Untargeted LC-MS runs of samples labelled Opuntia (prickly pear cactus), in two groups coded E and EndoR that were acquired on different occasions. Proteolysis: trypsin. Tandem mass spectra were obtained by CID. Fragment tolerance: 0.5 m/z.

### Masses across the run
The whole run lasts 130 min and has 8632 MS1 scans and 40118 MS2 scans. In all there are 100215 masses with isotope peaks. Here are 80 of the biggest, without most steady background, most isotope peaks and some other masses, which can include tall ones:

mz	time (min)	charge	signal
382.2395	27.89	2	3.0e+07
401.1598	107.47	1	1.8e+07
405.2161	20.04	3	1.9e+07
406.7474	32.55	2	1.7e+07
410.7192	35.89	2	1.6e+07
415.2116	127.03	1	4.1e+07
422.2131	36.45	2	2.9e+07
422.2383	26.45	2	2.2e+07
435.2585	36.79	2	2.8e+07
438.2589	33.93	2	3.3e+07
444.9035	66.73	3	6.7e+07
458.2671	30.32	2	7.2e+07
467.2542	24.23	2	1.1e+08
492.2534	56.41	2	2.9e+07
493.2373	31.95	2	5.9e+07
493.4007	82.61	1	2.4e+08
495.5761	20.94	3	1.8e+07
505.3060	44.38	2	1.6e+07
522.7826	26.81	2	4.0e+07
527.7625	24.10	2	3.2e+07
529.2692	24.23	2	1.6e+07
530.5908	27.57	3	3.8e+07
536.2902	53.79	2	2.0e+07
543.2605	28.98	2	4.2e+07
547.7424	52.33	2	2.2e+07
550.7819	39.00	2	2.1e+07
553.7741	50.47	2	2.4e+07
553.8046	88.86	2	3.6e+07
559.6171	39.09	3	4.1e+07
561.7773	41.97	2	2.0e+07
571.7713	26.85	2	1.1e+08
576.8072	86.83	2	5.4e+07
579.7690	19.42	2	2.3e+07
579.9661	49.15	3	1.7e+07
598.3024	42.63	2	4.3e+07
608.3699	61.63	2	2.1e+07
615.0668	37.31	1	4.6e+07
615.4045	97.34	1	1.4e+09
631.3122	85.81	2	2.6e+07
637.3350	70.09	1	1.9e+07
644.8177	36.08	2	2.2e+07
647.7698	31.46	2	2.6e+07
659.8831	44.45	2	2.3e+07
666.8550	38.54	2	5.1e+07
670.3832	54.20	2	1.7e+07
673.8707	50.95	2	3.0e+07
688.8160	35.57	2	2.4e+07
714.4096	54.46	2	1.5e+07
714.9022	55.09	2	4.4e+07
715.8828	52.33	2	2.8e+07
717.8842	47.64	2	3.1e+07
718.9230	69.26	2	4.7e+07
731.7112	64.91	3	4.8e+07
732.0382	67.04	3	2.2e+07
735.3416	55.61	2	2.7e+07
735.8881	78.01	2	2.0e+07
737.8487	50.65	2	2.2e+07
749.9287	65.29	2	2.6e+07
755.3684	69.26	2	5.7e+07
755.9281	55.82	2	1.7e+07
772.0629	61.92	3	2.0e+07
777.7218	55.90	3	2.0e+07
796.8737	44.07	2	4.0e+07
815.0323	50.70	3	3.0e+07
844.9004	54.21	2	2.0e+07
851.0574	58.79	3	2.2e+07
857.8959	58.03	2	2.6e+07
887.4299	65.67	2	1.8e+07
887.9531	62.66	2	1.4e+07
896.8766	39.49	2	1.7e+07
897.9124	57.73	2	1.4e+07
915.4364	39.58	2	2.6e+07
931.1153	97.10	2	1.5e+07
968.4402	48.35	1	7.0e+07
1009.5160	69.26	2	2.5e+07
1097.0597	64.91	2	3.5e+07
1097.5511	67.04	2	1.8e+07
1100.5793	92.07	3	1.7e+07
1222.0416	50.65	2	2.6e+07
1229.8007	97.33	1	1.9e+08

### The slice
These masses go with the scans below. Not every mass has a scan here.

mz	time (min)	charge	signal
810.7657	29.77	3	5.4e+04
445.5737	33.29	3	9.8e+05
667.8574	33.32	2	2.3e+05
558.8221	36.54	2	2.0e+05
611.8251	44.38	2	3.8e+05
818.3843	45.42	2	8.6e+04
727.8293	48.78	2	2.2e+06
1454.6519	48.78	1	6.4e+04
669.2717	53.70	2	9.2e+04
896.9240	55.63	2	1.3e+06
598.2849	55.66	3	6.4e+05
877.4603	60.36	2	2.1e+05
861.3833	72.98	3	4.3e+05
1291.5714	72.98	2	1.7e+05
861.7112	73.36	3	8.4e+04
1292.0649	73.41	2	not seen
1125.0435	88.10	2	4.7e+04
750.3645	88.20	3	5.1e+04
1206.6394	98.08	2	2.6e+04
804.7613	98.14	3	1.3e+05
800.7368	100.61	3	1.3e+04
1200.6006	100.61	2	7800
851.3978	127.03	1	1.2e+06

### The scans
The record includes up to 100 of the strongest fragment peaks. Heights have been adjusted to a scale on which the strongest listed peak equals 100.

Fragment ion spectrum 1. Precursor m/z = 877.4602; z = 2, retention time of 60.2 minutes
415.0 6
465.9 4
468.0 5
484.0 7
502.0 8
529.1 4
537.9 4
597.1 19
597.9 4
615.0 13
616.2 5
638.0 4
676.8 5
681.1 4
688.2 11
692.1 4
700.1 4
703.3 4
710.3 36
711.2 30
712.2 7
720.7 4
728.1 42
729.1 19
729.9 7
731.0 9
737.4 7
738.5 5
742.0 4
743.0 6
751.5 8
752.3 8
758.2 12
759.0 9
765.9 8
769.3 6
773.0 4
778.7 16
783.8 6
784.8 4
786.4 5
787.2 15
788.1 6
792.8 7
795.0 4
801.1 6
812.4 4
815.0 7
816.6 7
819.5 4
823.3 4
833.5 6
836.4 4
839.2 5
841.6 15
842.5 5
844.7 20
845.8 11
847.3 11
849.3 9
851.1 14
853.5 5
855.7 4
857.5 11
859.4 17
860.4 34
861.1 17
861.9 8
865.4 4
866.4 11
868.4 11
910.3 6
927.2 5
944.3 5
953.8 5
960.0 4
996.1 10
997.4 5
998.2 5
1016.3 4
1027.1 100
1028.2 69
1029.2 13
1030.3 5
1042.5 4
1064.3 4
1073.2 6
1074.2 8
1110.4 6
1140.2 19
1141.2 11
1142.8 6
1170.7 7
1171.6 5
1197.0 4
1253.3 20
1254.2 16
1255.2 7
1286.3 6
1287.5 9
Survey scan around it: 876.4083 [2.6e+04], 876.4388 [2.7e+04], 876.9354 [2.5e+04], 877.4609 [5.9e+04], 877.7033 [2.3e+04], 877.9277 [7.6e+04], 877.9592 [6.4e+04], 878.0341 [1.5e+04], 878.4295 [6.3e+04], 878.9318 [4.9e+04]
Putative peptide: not identified

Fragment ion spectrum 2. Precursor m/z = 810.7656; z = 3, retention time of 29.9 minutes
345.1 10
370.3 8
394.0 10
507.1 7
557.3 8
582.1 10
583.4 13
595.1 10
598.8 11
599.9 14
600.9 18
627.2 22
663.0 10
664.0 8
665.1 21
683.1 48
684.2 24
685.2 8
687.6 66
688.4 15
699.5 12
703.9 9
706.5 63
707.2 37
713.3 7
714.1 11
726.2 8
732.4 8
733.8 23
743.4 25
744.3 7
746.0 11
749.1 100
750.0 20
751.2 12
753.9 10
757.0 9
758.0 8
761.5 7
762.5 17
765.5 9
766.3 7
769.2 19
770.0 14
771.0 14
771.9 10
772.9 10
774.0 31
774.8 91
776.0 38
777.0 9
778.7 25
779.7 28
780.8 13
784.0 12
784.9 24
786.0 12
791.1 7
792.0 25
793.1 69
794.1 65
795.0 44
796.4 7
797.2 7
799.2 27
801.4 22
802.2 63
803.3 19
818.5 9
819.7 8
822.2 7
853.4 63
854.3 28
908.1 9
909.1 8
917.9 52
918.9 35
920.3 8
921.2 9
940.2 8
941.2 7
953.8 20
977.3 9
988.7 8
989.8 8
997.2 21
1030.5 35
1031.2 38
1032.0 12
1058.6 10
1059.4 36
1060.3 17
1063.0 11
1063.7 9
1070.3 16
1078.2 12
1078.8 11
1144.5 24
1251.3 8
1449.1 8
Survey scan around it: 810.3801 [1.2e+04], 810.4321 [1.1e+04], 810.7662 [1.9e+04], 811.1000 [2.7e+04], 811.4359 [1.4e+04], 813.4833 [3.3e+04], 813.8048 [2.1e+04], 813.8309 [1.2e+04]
Putative peptide: not identified

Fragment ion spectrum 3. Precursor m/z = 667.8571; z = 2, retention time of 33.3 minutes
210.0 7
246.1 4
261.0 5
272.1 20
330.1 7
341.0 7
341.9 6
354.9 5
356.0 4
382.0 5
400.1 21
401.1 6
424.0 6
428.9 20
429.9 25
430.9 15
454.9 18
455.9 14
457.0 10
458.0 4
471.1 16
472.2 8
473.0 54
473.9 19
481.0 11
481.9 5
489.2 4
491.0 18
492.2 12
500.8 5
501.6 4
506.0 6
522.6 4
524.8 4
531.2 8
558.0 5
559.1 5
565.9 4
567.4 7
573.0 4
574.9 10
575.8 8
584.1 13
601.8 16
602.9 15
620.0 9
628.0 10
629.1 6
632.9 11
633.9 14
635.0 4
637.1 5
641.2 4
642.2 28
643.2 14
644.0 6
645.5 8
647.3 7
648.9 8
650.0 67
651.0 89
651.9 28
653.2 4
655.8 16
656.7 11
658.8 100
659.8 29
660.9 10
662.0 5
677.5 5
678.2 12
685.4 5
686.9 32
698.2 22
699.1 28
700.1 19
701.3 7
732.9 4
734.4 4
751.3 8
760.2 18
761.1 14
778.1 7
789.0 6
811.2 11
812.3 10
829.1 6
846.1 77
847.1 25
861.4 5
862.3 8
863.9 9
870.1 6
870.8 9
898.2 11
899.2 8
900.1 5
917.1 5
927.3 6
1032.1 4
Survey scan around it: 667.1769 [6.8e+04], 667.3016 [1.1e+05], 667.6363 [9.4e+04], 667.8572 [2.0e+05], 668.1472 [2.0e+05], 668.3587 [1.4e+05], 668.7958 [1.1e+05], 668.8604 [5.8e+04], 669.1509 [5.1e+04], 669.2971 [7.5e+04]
Putative peptide: EGSYSLNIAKPR
Estimated confidence: very high
Could also be: none
Peak identities: 658.8 p-18^2; 846.1 b(8)-18; 847.1 b(8)-18+i; 698.2 y(6); 400.1 y(3); 272.1 y(2); 471.1 y(4); 584.1 y(5); 811.2 y(7); 574.9 y(10)^2; 751.3 b(7); 531.2 y(9)^2; 401.1 y(3)+i; 506.0 b(5)-18; 637.1 b(6); 246.1 a(3)

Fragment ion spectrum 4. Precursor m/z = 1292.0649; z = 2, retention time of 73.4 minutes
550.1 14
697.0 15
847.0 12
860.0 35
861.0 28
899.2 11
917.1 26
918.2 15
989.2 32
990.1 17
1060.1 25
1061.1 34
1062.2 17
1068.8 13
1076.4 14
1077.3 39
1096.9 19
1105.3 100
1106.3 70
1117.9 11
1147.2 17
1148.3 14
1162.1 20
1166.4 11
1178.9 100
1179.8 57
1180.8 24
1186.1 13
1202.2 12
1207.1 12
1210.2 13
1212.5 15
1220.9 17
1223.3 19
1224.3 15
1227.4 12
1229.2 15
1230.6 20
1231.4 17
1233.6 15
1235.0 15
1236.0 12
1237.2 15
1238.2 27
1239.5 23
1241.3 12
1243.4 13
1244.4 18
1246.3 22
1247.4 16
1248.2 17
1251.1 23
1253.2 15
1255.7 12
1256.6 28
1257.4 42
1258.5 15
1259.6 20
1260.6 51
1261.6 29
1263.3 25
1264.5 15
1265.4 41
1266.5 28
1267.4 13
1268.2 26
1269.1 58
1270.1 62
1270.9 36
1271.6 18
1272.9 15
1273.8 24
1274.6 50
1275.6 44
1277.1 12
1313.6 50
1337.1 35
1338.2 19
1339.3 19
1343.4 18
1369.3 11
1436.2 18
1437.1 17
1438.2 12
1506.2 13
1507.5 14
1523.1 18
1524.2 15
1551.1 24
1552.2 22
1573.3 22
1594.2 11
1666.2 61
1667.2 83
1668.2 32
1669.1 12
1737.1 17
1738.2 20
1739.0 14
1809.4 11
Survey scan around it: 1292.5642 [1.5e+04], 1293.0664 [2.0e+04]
Putative peptide: ILFGPSC(+57.02)AAN(+0.98)DVNYAEYFNEC(+57.02)K
Estimated confidence: low
Could also be: ILFGPSC(+57.02)AANDVN(+0.98)YAEYFNEC(+57.02)K (very low)
Peak identities (top candidate): 1178.9 y(20)^2; 1105.3 y(19)^2; 1077.3 y(18)^2; 1337.1 y(10); 860.0 y(6); 989.2 y(7); 917.1 b(9); 1060.1 y(8); 1246.3 b(12); 1223.3 y(9); 1338.2 y(10)+i; 1343.4 b(13)-17; 990.1 y(7)+i; 1147.2 b(11); 1247.4 b(12)+i; 1224.3 y(9)+i; 918.2 b(9)+i; 697.0 y(5); 1148.3 b(11)+i; 550.1 y(4); 899.2 b(9)-18

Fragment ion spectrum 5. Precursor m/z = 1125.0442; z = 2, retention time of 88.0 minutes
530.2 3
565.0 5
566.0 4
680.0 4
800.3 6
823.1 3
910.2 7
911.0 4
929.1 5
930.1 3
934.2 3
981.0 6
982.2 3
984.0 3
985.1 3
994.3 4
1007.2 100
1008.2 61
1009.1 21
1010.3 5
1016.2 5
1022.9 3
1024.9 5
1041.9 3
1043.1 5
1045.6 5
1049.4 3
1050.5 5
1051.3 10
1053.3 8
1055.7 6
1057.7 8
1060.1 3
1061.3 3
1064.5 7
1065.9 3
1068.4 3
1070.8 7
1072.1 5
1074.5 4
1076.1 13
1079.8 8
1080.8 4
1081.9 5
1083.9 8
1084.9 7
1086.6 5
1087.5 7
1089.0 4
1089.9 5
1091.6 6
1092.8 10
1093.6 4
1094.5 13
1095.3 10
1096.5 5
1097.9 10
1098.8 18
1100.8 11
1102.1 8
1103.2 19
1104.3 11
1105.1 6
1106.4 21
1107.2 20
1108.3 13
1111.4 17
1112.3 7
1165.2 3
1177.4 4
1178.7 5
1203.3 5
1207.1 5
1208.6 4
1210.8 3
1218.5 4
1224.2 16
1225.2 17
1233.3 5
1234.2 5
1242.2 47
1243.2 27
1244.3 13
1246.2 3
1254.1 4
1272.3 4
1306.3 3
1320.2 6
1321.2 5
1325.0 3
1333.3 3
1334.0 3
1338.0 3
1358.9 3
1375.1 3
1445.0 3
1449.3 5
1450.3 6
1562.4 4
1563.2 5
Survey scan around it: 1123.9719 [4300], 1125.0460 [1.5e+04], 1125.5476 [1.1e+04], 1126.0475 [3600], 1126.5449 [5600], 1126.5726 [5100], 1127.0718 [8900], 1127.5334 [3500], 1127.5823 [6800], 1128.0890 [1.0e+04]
Putative peptide: SDAQGEVIESLLPMVDNFER
Estimated confidence: high
Could also be: none
Peak identities: 1007.2 y(8); 1008.2 y(8)+i; 1111.4 b(11)-18; 1112.3 b(11)-18+i; 800.3 b(8)

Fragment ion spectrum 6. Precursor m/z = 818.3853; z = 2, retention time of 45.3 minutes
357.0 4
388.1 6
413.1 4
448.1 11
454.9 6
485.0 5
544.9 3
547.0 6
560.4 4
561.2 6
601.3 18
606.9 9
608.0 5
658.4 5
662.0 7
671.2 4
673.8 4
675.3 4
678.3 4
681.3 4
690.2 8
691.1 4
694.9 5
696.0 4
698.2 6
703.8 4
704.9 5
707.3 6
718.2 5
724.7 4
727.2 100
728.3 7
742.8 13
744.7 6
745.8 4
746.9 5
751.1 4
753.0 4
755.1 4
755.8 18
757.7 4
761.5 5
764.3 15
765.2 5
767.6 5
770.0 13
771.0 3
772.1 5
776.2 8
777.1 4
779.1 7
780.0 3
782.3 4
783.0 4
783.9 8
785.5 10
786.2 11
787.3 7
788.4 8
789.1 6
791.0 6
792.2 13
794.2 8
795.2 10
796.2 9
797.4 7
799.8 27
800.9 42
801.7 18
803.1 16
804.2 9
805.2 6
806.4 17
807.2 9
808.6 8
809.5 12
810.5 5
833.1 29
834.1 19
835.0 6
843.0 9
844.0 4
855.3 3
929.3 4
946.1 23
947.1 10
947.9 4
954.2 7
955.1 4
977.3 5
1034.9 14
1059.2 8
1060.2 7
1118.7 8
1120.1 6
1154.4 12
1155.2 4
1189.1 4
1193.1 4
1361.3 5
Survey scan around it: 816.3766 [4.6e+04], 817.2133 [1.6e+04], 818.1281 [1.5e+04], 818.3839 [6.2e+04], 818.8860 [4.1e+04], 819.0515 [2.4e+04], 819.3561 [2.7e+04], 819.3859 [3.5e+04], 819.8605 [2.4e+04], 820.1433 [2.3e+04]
Putative peptide: FQDGEILGNDVGSER
Estimated confidence: high
Could also be: none
Peak identities: 833.1 y(8); 946.1 y(9); 834.1 y(8)+i; 803.1 b(7); 448.1 y(4) or b(4); 786.2 b(7)-17; 947.1 y(9)+i; 804.2 b(7)+i; 843.0 b(8)-17; 1059.2 y(10); 776.2 y(7); 690.2 b(6); 787.3 b(7)-17+i; 547.0 y(5); 777.1 y(7)+i; 691.1 b(6)+i; 844.0 b(8)-17+i

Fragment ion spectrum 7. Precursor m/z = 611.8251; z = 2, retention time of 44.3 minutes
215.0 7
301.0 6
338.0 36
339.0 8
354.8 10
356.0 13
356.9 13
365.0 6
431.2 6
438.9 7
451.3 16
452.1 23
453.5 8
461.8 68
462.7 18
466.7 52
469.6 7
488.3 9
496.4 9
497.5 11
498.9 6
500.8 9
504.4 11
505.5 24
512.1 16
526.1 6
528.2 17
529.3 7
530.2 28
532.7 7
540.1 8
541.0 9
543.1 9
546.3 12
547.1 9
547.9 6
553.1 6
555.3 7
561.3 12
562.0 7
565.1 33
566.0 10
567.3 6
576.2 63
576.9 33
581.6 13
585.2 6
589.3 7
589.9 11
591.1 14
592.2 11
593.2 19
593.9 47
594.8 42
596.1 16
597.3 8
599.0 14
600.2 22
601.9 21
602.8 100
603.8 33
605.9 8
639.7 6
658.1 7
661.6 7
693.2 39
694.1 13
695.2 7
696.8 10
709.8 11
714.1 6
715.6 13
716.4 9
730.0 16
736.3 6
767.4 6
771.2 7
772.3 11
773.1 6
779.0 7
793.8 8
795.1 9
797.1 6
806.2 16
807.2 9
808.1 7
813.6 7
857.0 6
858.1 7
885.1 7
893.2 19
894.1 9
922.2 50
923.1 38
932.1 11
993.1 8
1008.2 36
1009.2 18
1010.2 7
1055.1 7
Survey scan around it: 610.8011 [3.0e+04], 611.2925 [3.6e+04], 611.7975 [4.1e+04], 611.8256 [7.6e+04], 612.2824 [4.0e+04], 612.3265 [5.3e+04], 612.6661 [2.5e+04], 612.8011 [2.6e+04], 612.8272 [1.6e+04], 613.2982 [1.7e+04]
Putative peptide: LTDSLQNIYR
Estimated confidence: very high
Could also be: none
Peak identities: 602.8 p-18^2; 693.2 y(5); 1008.2 y(8); 338.0 y(2); 565.1 y(4); 530.2 b(5); 893.2 y(7); 1009.2 y(8)+i; 512.1 b(5)-18; 806.2 y(6); 451.3 y(3); 694.1 y(5)+i; 772.3 b(7); 566.0 y(4)+i; 807.2 y(6)+i; 894.1 y(7)+i; 658.1 b(6); 215.0 b(2); 773.1 b(7)+i

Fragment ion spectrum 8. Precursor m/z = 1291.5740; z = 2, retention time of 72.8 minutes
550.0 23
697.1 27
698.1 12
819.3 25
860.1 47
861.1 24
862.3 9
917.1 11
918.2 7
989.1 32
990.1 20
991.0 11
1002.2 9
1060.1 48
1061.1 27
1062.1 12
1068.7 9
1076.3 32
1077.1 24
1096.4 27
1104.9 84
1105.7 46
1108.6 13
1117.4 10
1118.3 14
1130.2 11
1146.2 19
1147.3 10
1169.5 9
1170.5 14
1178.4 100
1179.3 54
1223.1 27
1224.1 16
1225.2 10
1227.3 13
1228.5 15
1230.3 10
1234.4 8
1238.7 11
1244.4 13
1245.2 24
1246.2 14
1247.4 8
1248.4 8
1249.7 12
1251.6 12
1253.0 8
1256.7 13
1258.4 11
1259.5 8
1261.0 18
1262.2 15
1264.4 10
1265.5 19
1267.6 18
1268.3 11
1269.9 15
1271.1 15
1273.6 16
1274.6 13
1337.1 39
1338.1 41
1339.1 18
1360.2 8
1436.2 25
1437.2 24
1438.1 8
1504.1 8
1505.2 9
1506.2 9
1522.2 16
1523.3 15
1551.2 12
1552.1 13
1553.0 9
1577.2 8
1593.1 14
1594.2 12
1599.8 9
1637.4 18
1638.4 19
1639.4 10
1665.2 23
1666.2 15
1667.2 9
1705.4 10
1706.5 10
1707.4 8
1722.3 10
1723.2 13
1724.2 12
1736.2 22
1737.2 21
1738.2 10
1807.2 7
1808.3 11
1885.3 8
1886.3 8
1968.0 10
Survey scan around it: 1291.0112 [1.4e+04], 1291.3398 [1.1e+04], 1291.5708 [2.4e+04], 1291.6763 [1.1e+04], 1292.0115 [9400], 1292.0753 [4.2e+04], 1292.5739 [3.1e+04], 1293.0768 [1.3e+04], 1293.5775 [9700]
Putative peptide: ILFGPSC(+57.02)AANDVNYAEYFNEC(+57.02)K
Estimated confidence: very high
Could also be: none
Peak identities: 1178.4 y(20)^2; 1104.9 y(19)^2; 1060.1 y(8); 860.1 y(6); 1338.1 y(10)+i; 1337.1 y(10); 1076.3 y(18)^2; 989.1 y(7); 697.1 y(5); 1061.1 y(8)+i; 1223.1 y(9); 1436.2 y(11); 1437.2 y(11)+i; 1245.2 b(12); 861.1 y(6)+i; 550.0 y(4); 1665.2 y(13); 1736.2 y(14); 1737.2 y(14)+i; 990.1 y(7)+i; 1146.2 b(11); 1224.1 y(9)+i; 1666.2 y(13)+i; 1246.2 b(12)+i; 1552.1 y(12)+i; 1227.3 b(12)-18; 1551.2 y(12); 698.1 y(5)+i; 917.1 b(9); 1705.4 b(16)-17; 1706.5 b(16)-17+i; 1147.3 b(11)+i; 918.2 b(9)+i

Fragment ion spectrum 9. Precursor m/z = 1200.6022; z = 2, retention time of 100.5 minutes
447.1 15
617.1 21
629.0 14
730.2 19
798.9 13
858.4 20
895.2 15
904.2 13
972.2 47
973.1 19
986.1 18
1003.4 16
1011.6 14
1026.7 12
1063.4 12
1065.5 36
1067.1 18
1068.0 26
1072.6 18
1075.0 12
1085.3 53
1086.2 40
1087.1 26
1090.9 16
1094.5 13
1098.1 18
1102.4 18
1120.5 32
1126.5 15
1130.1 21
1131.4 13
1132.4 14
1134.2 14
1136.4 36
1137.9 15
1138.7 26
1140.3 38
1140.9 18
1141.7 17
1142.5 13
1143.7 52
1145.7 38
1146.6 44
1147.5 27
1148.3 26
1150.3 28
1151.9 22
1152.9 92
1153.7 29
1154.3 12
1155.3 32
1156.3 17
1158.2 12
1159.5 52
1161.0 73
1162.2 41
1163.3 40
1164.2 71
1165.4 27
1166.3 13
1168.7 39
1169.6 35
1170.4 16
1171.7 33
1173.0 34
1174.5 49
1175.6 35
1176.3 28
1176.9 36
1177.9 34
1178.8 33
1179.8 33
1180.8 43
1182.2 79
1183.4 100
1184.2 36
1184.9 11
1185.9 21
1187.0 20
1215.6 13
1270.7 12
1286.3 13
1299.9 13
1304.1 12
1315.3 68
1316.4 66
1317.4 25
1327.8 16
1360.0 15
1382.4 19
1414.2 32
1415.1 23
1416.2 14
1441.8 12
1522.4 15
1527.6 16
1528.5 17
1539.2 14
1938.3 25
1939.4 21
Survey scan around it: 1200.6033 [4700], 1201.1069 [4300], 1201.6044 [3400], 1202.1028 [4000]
Putative peptide: AQAWGDEDLVETLNQLEEVLK
Estimated confidence: high
Could also be: none
Peak identities: 1315.3 y(11) or b(12); 1085.3 y(9) or b(10); 972.2 y(8); 1065.5 y(18)^2; 617.1 y(5); 858.4 y(7); 730.2 y(6); 973.1 y(8)+i; 1067.1 b(10)-18; 986.1 b(9); 1528.5 y(13)+i; 1527.6 y(13); 629.0 b(6)

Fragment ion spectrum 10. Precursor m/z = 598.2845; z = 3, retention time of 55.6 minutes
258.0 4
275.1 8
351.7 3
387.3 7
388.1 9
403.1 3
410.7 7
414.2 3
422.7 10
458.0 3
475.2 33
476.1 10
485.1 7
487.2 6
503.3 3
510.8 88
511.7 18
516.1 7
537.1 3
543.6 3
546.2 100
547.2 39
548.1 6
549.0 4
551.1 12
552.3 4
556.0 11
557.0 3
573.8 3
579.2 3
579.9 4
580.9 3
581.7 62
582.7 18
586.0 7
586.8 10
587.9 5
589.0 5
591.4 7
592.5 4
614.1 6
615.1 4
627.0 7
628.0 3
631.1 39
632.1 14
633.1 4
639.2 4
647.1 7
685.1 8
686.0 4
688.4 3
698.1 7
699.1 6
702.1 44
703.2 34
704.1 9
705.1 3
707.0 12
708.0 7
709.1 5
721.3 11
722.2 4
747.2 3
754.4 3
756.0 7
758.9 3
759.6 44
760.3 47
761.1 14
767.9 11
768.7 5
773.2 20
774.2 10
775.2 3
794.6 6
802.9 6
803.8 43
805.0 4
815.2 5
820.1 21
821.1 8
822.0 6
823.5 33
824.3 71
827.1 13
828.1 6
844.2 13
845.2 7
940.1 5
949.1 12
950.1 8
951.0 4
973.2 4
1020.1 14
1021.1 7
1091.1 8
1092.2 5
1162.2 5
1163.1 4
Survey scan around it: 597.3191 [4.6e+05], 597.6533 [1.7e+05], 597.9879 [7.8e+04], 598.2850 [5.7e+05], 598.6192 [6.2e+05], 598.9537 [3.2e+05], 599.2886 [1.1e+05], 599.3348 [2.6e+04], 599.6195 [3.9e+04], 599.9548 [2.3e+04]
Putative peptide: LC(+57.02)C(+57.02)LC(+57.02)IEAAADQIQK
Estimated confidence: very high
Could also be: none
Peak identities: 546.2 b(9)^2; 510.8 b(8)^2; 581.7 b(10)^2; 760.3 y(13)^2; 702.1 y(6); 759.6 b(13)^2; 631.1 y(5); 823.5 b(14)^2; 475.2 b(7)^2; 820.1 b(6); 773.2 y(7); 632.1 y(5)+i; 1020.1 b(8); 844.2 y(8); 707.0 b(5); 949.1 b(7); 774.2 y(7)+i; 422.7 y(8)^2; 388.1 y(3); 1091.1 b(9); 821.1 b(6)+i; 950.1 b(7)+i; 685.1 y(6)-17; 516.1 y(4); 1021.1 b(8)+i; 845.2 y(8)+i; 708.0 b(5)+i; 614.1 y(5)-17; 1092.2 b(9)+i; 1162.2 b(10); 1163.1 b(10)+i; 686.0 y(6)-17+i; 973.2 y(9); 543.6 y(10)^2

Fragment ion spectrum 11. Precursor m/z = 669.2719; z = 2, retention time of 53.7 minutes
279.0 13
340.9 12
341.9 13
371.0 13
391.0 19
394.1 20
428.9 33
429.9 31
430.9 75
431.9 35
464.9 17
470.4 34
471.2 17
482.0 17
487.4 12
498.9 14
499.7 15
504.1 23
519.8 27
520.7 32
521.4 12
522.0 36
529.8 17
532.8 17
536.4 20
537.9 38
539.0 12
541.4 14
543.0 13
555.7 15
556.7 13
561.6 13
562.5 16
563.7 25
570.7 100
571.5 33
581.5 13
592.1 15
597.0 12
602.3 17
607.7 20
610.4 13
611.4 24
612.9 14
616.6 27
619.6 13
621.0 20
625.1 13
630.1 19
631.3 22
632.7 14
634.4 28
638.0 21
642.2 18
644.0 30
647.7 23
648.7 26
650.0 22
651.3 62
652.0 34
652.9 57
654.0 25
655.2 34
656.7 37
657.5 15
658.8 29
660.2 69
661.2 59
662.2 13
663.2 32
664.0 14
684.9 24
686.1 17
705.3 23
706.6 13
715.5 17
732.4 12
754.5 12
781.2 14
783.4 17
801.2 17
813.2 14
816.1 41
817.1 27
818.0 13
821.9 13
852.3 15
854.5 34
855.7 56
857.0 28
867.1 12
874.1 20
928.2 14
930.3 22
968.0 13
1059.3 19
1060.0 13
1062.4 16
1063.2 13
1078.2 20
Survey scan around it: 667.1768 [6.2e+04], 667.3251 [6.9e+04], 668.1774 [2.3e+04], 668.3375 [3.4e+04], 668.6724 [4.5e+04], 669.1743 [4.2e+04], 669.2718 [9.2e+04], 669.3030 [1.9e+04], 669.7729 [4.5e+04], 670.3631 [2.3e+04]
Putative peptide: YDDGAMFFDEK
Estimated confidence: very high
Could also be: none
Peak identities: 660.2 p-18^2; 652.9 b(6); 816.1 y(6); 537.9 y(4); 522.0 b(5); 817.1 y(6)+i; 654.0 b(6)+i; 684.9 y(5); 394.1 b(3); 1059.3 y(9); 391.0 y(3); 279.0 b(2); 539.0 y(4)+i

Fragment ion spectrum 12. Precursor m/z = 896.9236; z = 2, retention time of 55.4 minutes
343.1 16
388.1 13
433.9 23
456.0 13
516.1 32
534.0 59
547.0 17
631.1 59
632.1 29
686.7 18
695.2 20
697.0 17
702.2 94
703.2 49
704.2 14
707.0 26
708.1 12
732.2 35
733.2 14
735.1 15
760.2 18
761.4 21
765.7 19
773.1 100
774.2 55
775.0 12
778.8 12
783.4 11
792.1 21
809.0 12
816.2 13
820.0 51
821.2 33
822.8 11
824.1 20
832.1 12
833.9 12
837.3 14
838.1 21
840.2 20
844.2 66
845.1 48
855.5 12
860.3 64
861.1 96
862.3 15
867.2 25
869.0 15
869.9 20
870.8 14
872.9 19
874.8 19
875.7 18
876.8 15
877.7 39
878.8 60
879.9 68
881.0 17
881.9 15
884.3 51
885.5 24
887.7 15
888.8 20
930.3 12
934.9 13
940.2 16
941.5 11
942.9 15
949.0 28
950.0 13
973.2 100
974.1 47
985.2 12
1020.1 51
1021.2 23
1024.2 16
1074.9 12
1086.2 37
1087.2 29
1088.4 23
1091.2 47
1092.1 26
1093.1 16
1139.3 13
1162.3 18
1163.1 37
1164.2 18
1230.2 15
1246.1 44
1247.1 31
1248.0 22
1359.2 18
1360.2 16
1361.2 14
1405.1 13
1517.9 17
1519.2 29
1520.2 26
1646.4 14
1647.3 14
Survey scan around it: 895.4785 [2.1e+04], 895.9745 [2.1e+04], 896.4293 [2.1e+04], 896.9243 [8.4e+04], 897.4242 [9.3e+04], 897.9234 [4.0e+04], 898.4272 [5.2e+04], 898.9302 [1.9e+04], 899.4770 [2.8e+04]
Same neutral mass as scan 10, in a different charge state and at about the same time. The peaks in common include that scan's y(3), y(4), y(5), y(6), y(7), y(8), y(9) and y(13)^2.
Putative peptide: LC(+57.02)C(+57.02)LC(+57.02)IEAAADQIQK
Estimated confidence: very high
Could also be: none
Peak identities: 973.2 y(9); 773.1 y(7); 702.2 y(6); 844.2 y(8); 631.1 y(5); 774.2 y(7)+i; 1020.1 b(8); 820.0 b(6); 703.2 y(6)+i; 974.1 y(9)+i; 1091.2 b(9); 1086.2 y(10); 821.2 b(6)+i; 516.1 y(4); 632.1 y(5)+i; 1087.2 y(10)+i; 949.0 b(7); 707.0 b(5); 1092.1 b(9)+i; 1021.2 b(8)+i; 433.9 b(3); 792.1 a(6); 840.2 y(14)^2; 1162.3 b(10); 760.2 y(13)^2; 547.0 b(4); 887.7 p-18^2; 1647.3 b(14)+i; 1646.4 b(14); 950.0 b(7)+i; 388.1 y(3); 708.1 b(5)+i

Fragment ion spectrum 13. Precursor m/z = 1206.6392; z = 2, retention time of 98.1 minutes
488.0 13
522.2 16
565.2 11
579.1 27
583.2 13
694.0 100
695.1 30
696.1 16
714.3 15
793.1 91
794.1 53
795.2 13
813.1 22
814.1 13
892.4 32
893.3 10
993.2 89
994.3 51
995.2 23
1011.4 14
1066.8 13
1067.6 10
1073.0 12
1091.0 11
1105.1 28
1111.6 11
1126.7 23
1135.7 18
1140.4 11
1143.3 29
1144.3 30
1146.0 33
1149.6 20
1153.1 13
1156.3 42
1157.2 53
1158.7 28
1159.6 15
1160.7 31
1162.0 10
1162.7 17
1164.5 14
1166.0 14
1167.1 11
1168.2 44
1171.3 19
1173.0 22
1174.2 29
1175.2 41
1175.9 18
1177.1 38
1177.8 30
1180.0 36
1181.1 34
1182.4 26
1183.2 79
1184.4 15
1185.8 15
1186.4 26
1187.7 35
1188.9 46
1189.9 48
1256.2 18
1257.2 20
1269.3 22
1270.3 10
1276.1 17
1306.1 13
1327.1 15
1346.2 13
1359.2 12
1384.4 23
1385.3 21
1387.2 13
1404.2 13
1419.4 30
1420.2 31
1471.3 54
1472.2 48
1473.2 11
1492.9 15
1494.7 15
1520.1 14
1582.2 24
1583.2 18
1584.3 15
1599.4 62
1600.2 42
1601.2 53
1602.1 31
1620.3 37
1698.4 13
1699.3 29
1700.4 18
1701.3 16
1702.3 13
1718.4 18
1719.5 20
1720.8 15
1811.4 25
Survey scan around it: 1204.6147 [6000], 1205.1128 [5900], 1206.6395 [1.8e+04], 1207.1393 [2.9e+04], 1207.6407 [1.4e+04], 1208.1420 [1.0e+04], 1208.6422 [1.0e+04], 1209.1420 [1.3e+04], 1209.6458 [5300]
Putative peptide: ATSDLLLVQSDLYTVVDGFVTR
Estimated confidence: very high
Could also be: none
Peak identities: 694.0 y(6); 793.1 y(7); 993.2 y(9); 1599.4 y(14); 1471.3 y(13); 794.1 y(7)+i; 994.3 y(9)+i; 1472.2 y(13)+i; 1600.2 y(14)+i; 1156.3 y(10); 892.4 y(8); 1420.2 b(13)+i; 1419.4 b(13); 695.1 y(6)+i; 1143.3 b(11); 579.1 y(5); 1384.4 y(12); 1269.3 y(11); 813.1 b(8); 1385.3 y(12)+i; 1256.2 b(12); 522.2 y(4); 714.3 b(7); 1011.4 b(10)-17; 814.1 b(8)+i; 488.0 b(5); 893.3 y(8)+i; 1270.3 y(11)+i

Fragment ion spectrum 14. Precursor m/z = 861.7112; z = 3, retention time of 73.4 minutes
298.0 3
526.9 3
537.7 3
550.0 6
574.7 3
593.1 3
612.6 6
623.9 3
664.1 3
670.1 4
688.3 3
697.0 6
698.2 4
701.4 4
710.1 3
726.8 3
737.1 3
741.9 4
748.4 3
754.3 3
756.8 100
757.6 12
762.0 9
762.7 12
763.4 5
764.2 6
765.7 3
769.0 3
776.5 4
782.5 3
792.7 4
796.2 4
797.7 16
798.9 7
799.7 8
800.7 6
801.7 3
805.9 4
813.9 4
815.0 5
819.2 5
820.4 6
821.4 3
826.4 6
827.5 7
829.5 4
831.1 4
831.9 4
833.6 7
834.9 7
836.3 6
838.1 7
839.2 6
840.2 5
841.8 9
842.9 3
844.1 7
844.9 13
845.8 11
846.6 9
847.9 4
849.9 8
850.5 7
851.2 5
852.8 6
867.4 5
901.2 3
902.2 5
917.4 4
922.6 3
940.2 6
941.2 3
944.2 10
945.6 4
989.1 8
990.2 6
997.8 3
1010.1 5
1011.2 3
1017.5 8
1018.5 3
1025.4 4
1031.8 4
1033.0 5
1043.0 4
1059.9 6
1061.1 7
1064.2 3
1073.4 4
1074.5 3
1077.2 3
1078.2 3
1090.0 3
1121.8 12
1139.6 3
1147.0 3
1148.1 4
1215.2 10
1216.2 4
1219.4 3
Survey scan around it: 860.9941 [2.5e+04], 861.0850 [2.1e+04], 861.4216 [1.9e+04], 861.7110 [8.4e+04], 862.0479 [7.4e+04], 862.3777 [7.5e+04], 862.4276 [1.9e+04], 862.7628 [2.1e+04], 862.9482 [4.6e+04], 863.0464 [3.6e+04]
Putative peptide: ILFGPSC(+57.02)AANDVN(+0.98)YAEYFNEC(+57.02)K
Estimated confidence: very low
Could also be: ILFGPSC(+57.02)AAN(+0.98)DVNYAEYFNEC(+57.02)K (very low); ILFGPSC(+57.02)AANDVNYAEYFN(+0.98)EC(+57.02)K (very low)
Peak identities (top candidate): 797.7 b(15)^2; 762.7 b(14)^2; 944.2 b(17)^2; 1017.5 b(18)^2; 917.4 b(9)

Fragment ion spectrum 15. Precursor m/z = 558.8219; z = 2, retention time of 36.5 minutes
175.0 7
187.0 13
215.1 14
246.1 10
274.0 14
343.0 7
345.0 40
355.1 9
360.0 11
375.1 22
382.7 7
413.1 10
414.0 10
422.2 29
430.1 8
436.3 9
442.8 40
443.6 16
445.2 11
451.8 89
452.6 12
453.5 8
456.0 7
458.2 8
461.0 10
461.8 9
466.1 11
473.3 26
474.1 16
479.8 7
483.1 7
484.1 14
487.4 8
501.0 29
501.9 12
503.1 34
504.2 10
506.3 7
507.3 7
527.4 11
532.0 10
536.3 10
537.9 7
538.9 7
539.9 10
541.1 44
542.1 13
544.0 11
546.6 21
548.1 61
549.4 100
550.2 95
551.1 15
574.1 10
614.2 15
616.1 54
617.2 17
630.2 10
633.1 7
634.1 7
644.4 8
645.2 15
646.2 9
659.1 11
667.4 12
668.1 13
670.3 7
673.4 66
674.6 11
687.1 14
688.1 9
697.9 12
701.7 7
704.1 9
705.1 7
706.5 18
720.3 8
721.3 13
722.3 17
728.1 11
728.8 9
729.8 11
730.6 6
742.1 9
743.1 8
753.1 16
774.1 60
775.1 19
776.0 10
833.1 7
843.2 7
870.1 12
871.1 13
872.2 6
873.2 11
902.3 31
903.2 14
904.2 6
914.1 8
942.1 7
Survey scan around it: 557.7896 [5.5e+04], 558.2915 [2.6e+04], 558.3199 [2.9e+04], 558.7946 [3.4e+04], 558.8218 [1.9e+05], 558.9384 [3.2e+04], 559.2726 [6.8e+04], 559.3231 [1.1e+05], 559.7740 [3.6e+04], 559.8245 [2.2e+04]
Putative peptide: TLQSAIQTVR
Estimated confidence: very high
Could also be: none
Peak identities: 549.4 p-18^2; 451.8 y(8)^2; 774.1 y(7); 616.1 y(5); 503.1 y(4); 902.3 y(8); 501.0 b(5); 375.1 y(3); 775.1 y(7)+i; 617.2 y(5)+i; 614.2 b(6); 274.0 y(2); 687.1 y(6); 903.2 y(8)+i; 187.0 a(2); 501.9 b(5)+i; 504.2 y(4)+i; 430.1 b(4); 843.2 b(8); 483.1 b(5)-18; 343.0 b(3); 175.0 y(1)

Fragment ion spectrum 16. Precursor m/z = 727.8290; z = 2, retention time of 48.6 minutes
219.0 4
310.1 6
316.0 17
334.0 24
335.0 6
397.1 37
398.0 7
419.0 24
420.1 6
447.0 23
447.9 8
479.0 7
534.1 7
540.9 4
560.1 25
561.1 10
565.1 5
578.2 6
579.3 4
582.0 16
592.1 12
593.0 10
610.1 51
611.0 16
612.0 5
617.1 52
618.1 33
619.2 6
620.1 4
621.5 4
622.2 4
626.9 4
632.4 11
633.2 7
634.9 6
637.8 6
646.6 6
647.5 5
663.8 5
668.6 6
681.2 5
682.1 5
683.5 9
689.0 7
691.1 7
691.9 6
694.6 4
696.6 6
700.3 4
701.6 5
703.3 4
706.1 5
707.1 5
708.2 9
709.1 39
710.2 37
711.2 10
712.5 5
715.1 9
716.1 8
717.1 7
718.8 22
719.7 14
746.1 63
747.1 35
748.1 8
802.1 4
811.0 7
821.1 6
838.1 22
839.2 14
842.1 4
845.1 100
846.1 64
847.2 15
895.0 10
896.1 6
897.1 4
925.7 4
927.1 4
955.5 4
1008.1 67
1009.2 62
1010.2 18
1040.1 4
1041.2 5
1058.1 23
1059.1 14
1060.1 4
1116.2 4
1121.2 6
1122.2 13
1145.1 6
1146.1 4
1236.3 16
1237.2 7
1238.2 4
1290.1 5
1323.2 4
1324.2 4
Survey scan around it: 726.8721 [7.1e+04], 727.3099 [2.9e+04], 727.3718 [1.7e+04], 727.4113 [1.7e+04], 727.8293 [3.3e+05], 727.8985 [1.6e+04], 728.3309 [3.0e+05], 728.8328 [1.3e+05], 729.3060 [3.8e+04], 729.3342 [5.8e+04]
Putative peptide: MSDLYVEGYSYK
Estimated confidence: very high
Could also be: none
Peak identities: 845.1 y(7); 1008.1 y(8); 846.1 y(7)+i; 746.1 y(6); 617.1 y(5); 610.1 b(5); 709.1 b(6); 397.1 y(3); 747.1 y(6)+i; 560.1 y(4); 419.0 a(4); 334.0 b(3); 1058.1 b(9); 447.0 b(4); 718.8 p-18^2; 838.1 b(7); 316.0 b(3)-18; 1236.3 y(10); 611.0 b(5)+i; 582.0 a(5); 839.2 b(7)+i; 1059.1 b(9)+i; 592.1 b(5)-18; 561.1 y(4)+i; 895.0 b(8); 447.9 b(4)+i; 1237.2 y(10)+i; 398.0 y(3)+i; 691.1 b(6)-18; 1145.1 b(10); 1121.2 y(9); 310.1 y(2); 896.1 b(8)+i; 1146.1 b(10)+i; 219.0 b(2); 1040.1 b(9)-18

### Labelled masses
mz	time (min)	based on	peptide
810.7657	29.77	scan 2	unassigned
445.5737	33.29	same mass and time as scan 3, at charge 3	EGSYSLNIAKPR
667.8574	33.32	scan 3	EGSYSLNIAKPR
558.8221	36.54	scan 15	TLQSAIQTVR
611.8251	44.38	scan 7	LTDSLQNIYR
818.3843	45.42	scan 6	FQDGEILGNDVGSER
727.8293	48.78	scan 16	MSDLYVEGYSYK
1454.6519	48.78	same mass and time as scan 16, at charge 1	MSDLYVEGYSYK
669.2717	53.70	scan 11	YDDGAMFFDEK
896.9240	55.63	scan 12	LC(+57.02)C(+57.02)LC(+57.02)IEAAADQIQK
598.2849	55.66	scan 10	LC(+57.02)C(+57.02)LC(+57.02)IEAAADQIQK
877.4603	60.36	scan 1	unassigned
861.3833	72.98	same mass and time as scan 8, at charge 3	ILFGPSC(+57.02)AANDVNYAEYFNEC(+57.02)K
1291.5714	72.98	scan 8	ILFGPSC(+57.02)AANDVNYAEYFNEC(+57.02)K
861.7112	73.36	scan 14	ILFGPSC(+57.02)AANDVN(+0.98)YAEYFNEC(+57.02)K (only a guess)
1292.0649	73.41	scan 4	ILFGPSC(+57.02)AAN(+0.98)DVNYAEYFNEC(+57.02)K (uncertain)
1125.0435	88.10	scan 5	SDAQGEVIESLLPMVDNFER
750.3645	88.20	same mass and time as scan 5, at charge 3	SDAQGEVIESLLPMVDNFER
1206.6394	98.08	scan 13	ATSDLLLVQSDLYTVVDGFVTR
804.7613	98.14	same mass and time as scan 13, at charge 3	ATSDLLLVQSDLYTVVDGFVTR
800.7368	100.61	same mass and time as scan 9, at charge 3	AQAWGDEDLVETLNQLEEVLK
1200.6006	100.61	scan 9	AQAWGDEDLVETLNQLEEVLK
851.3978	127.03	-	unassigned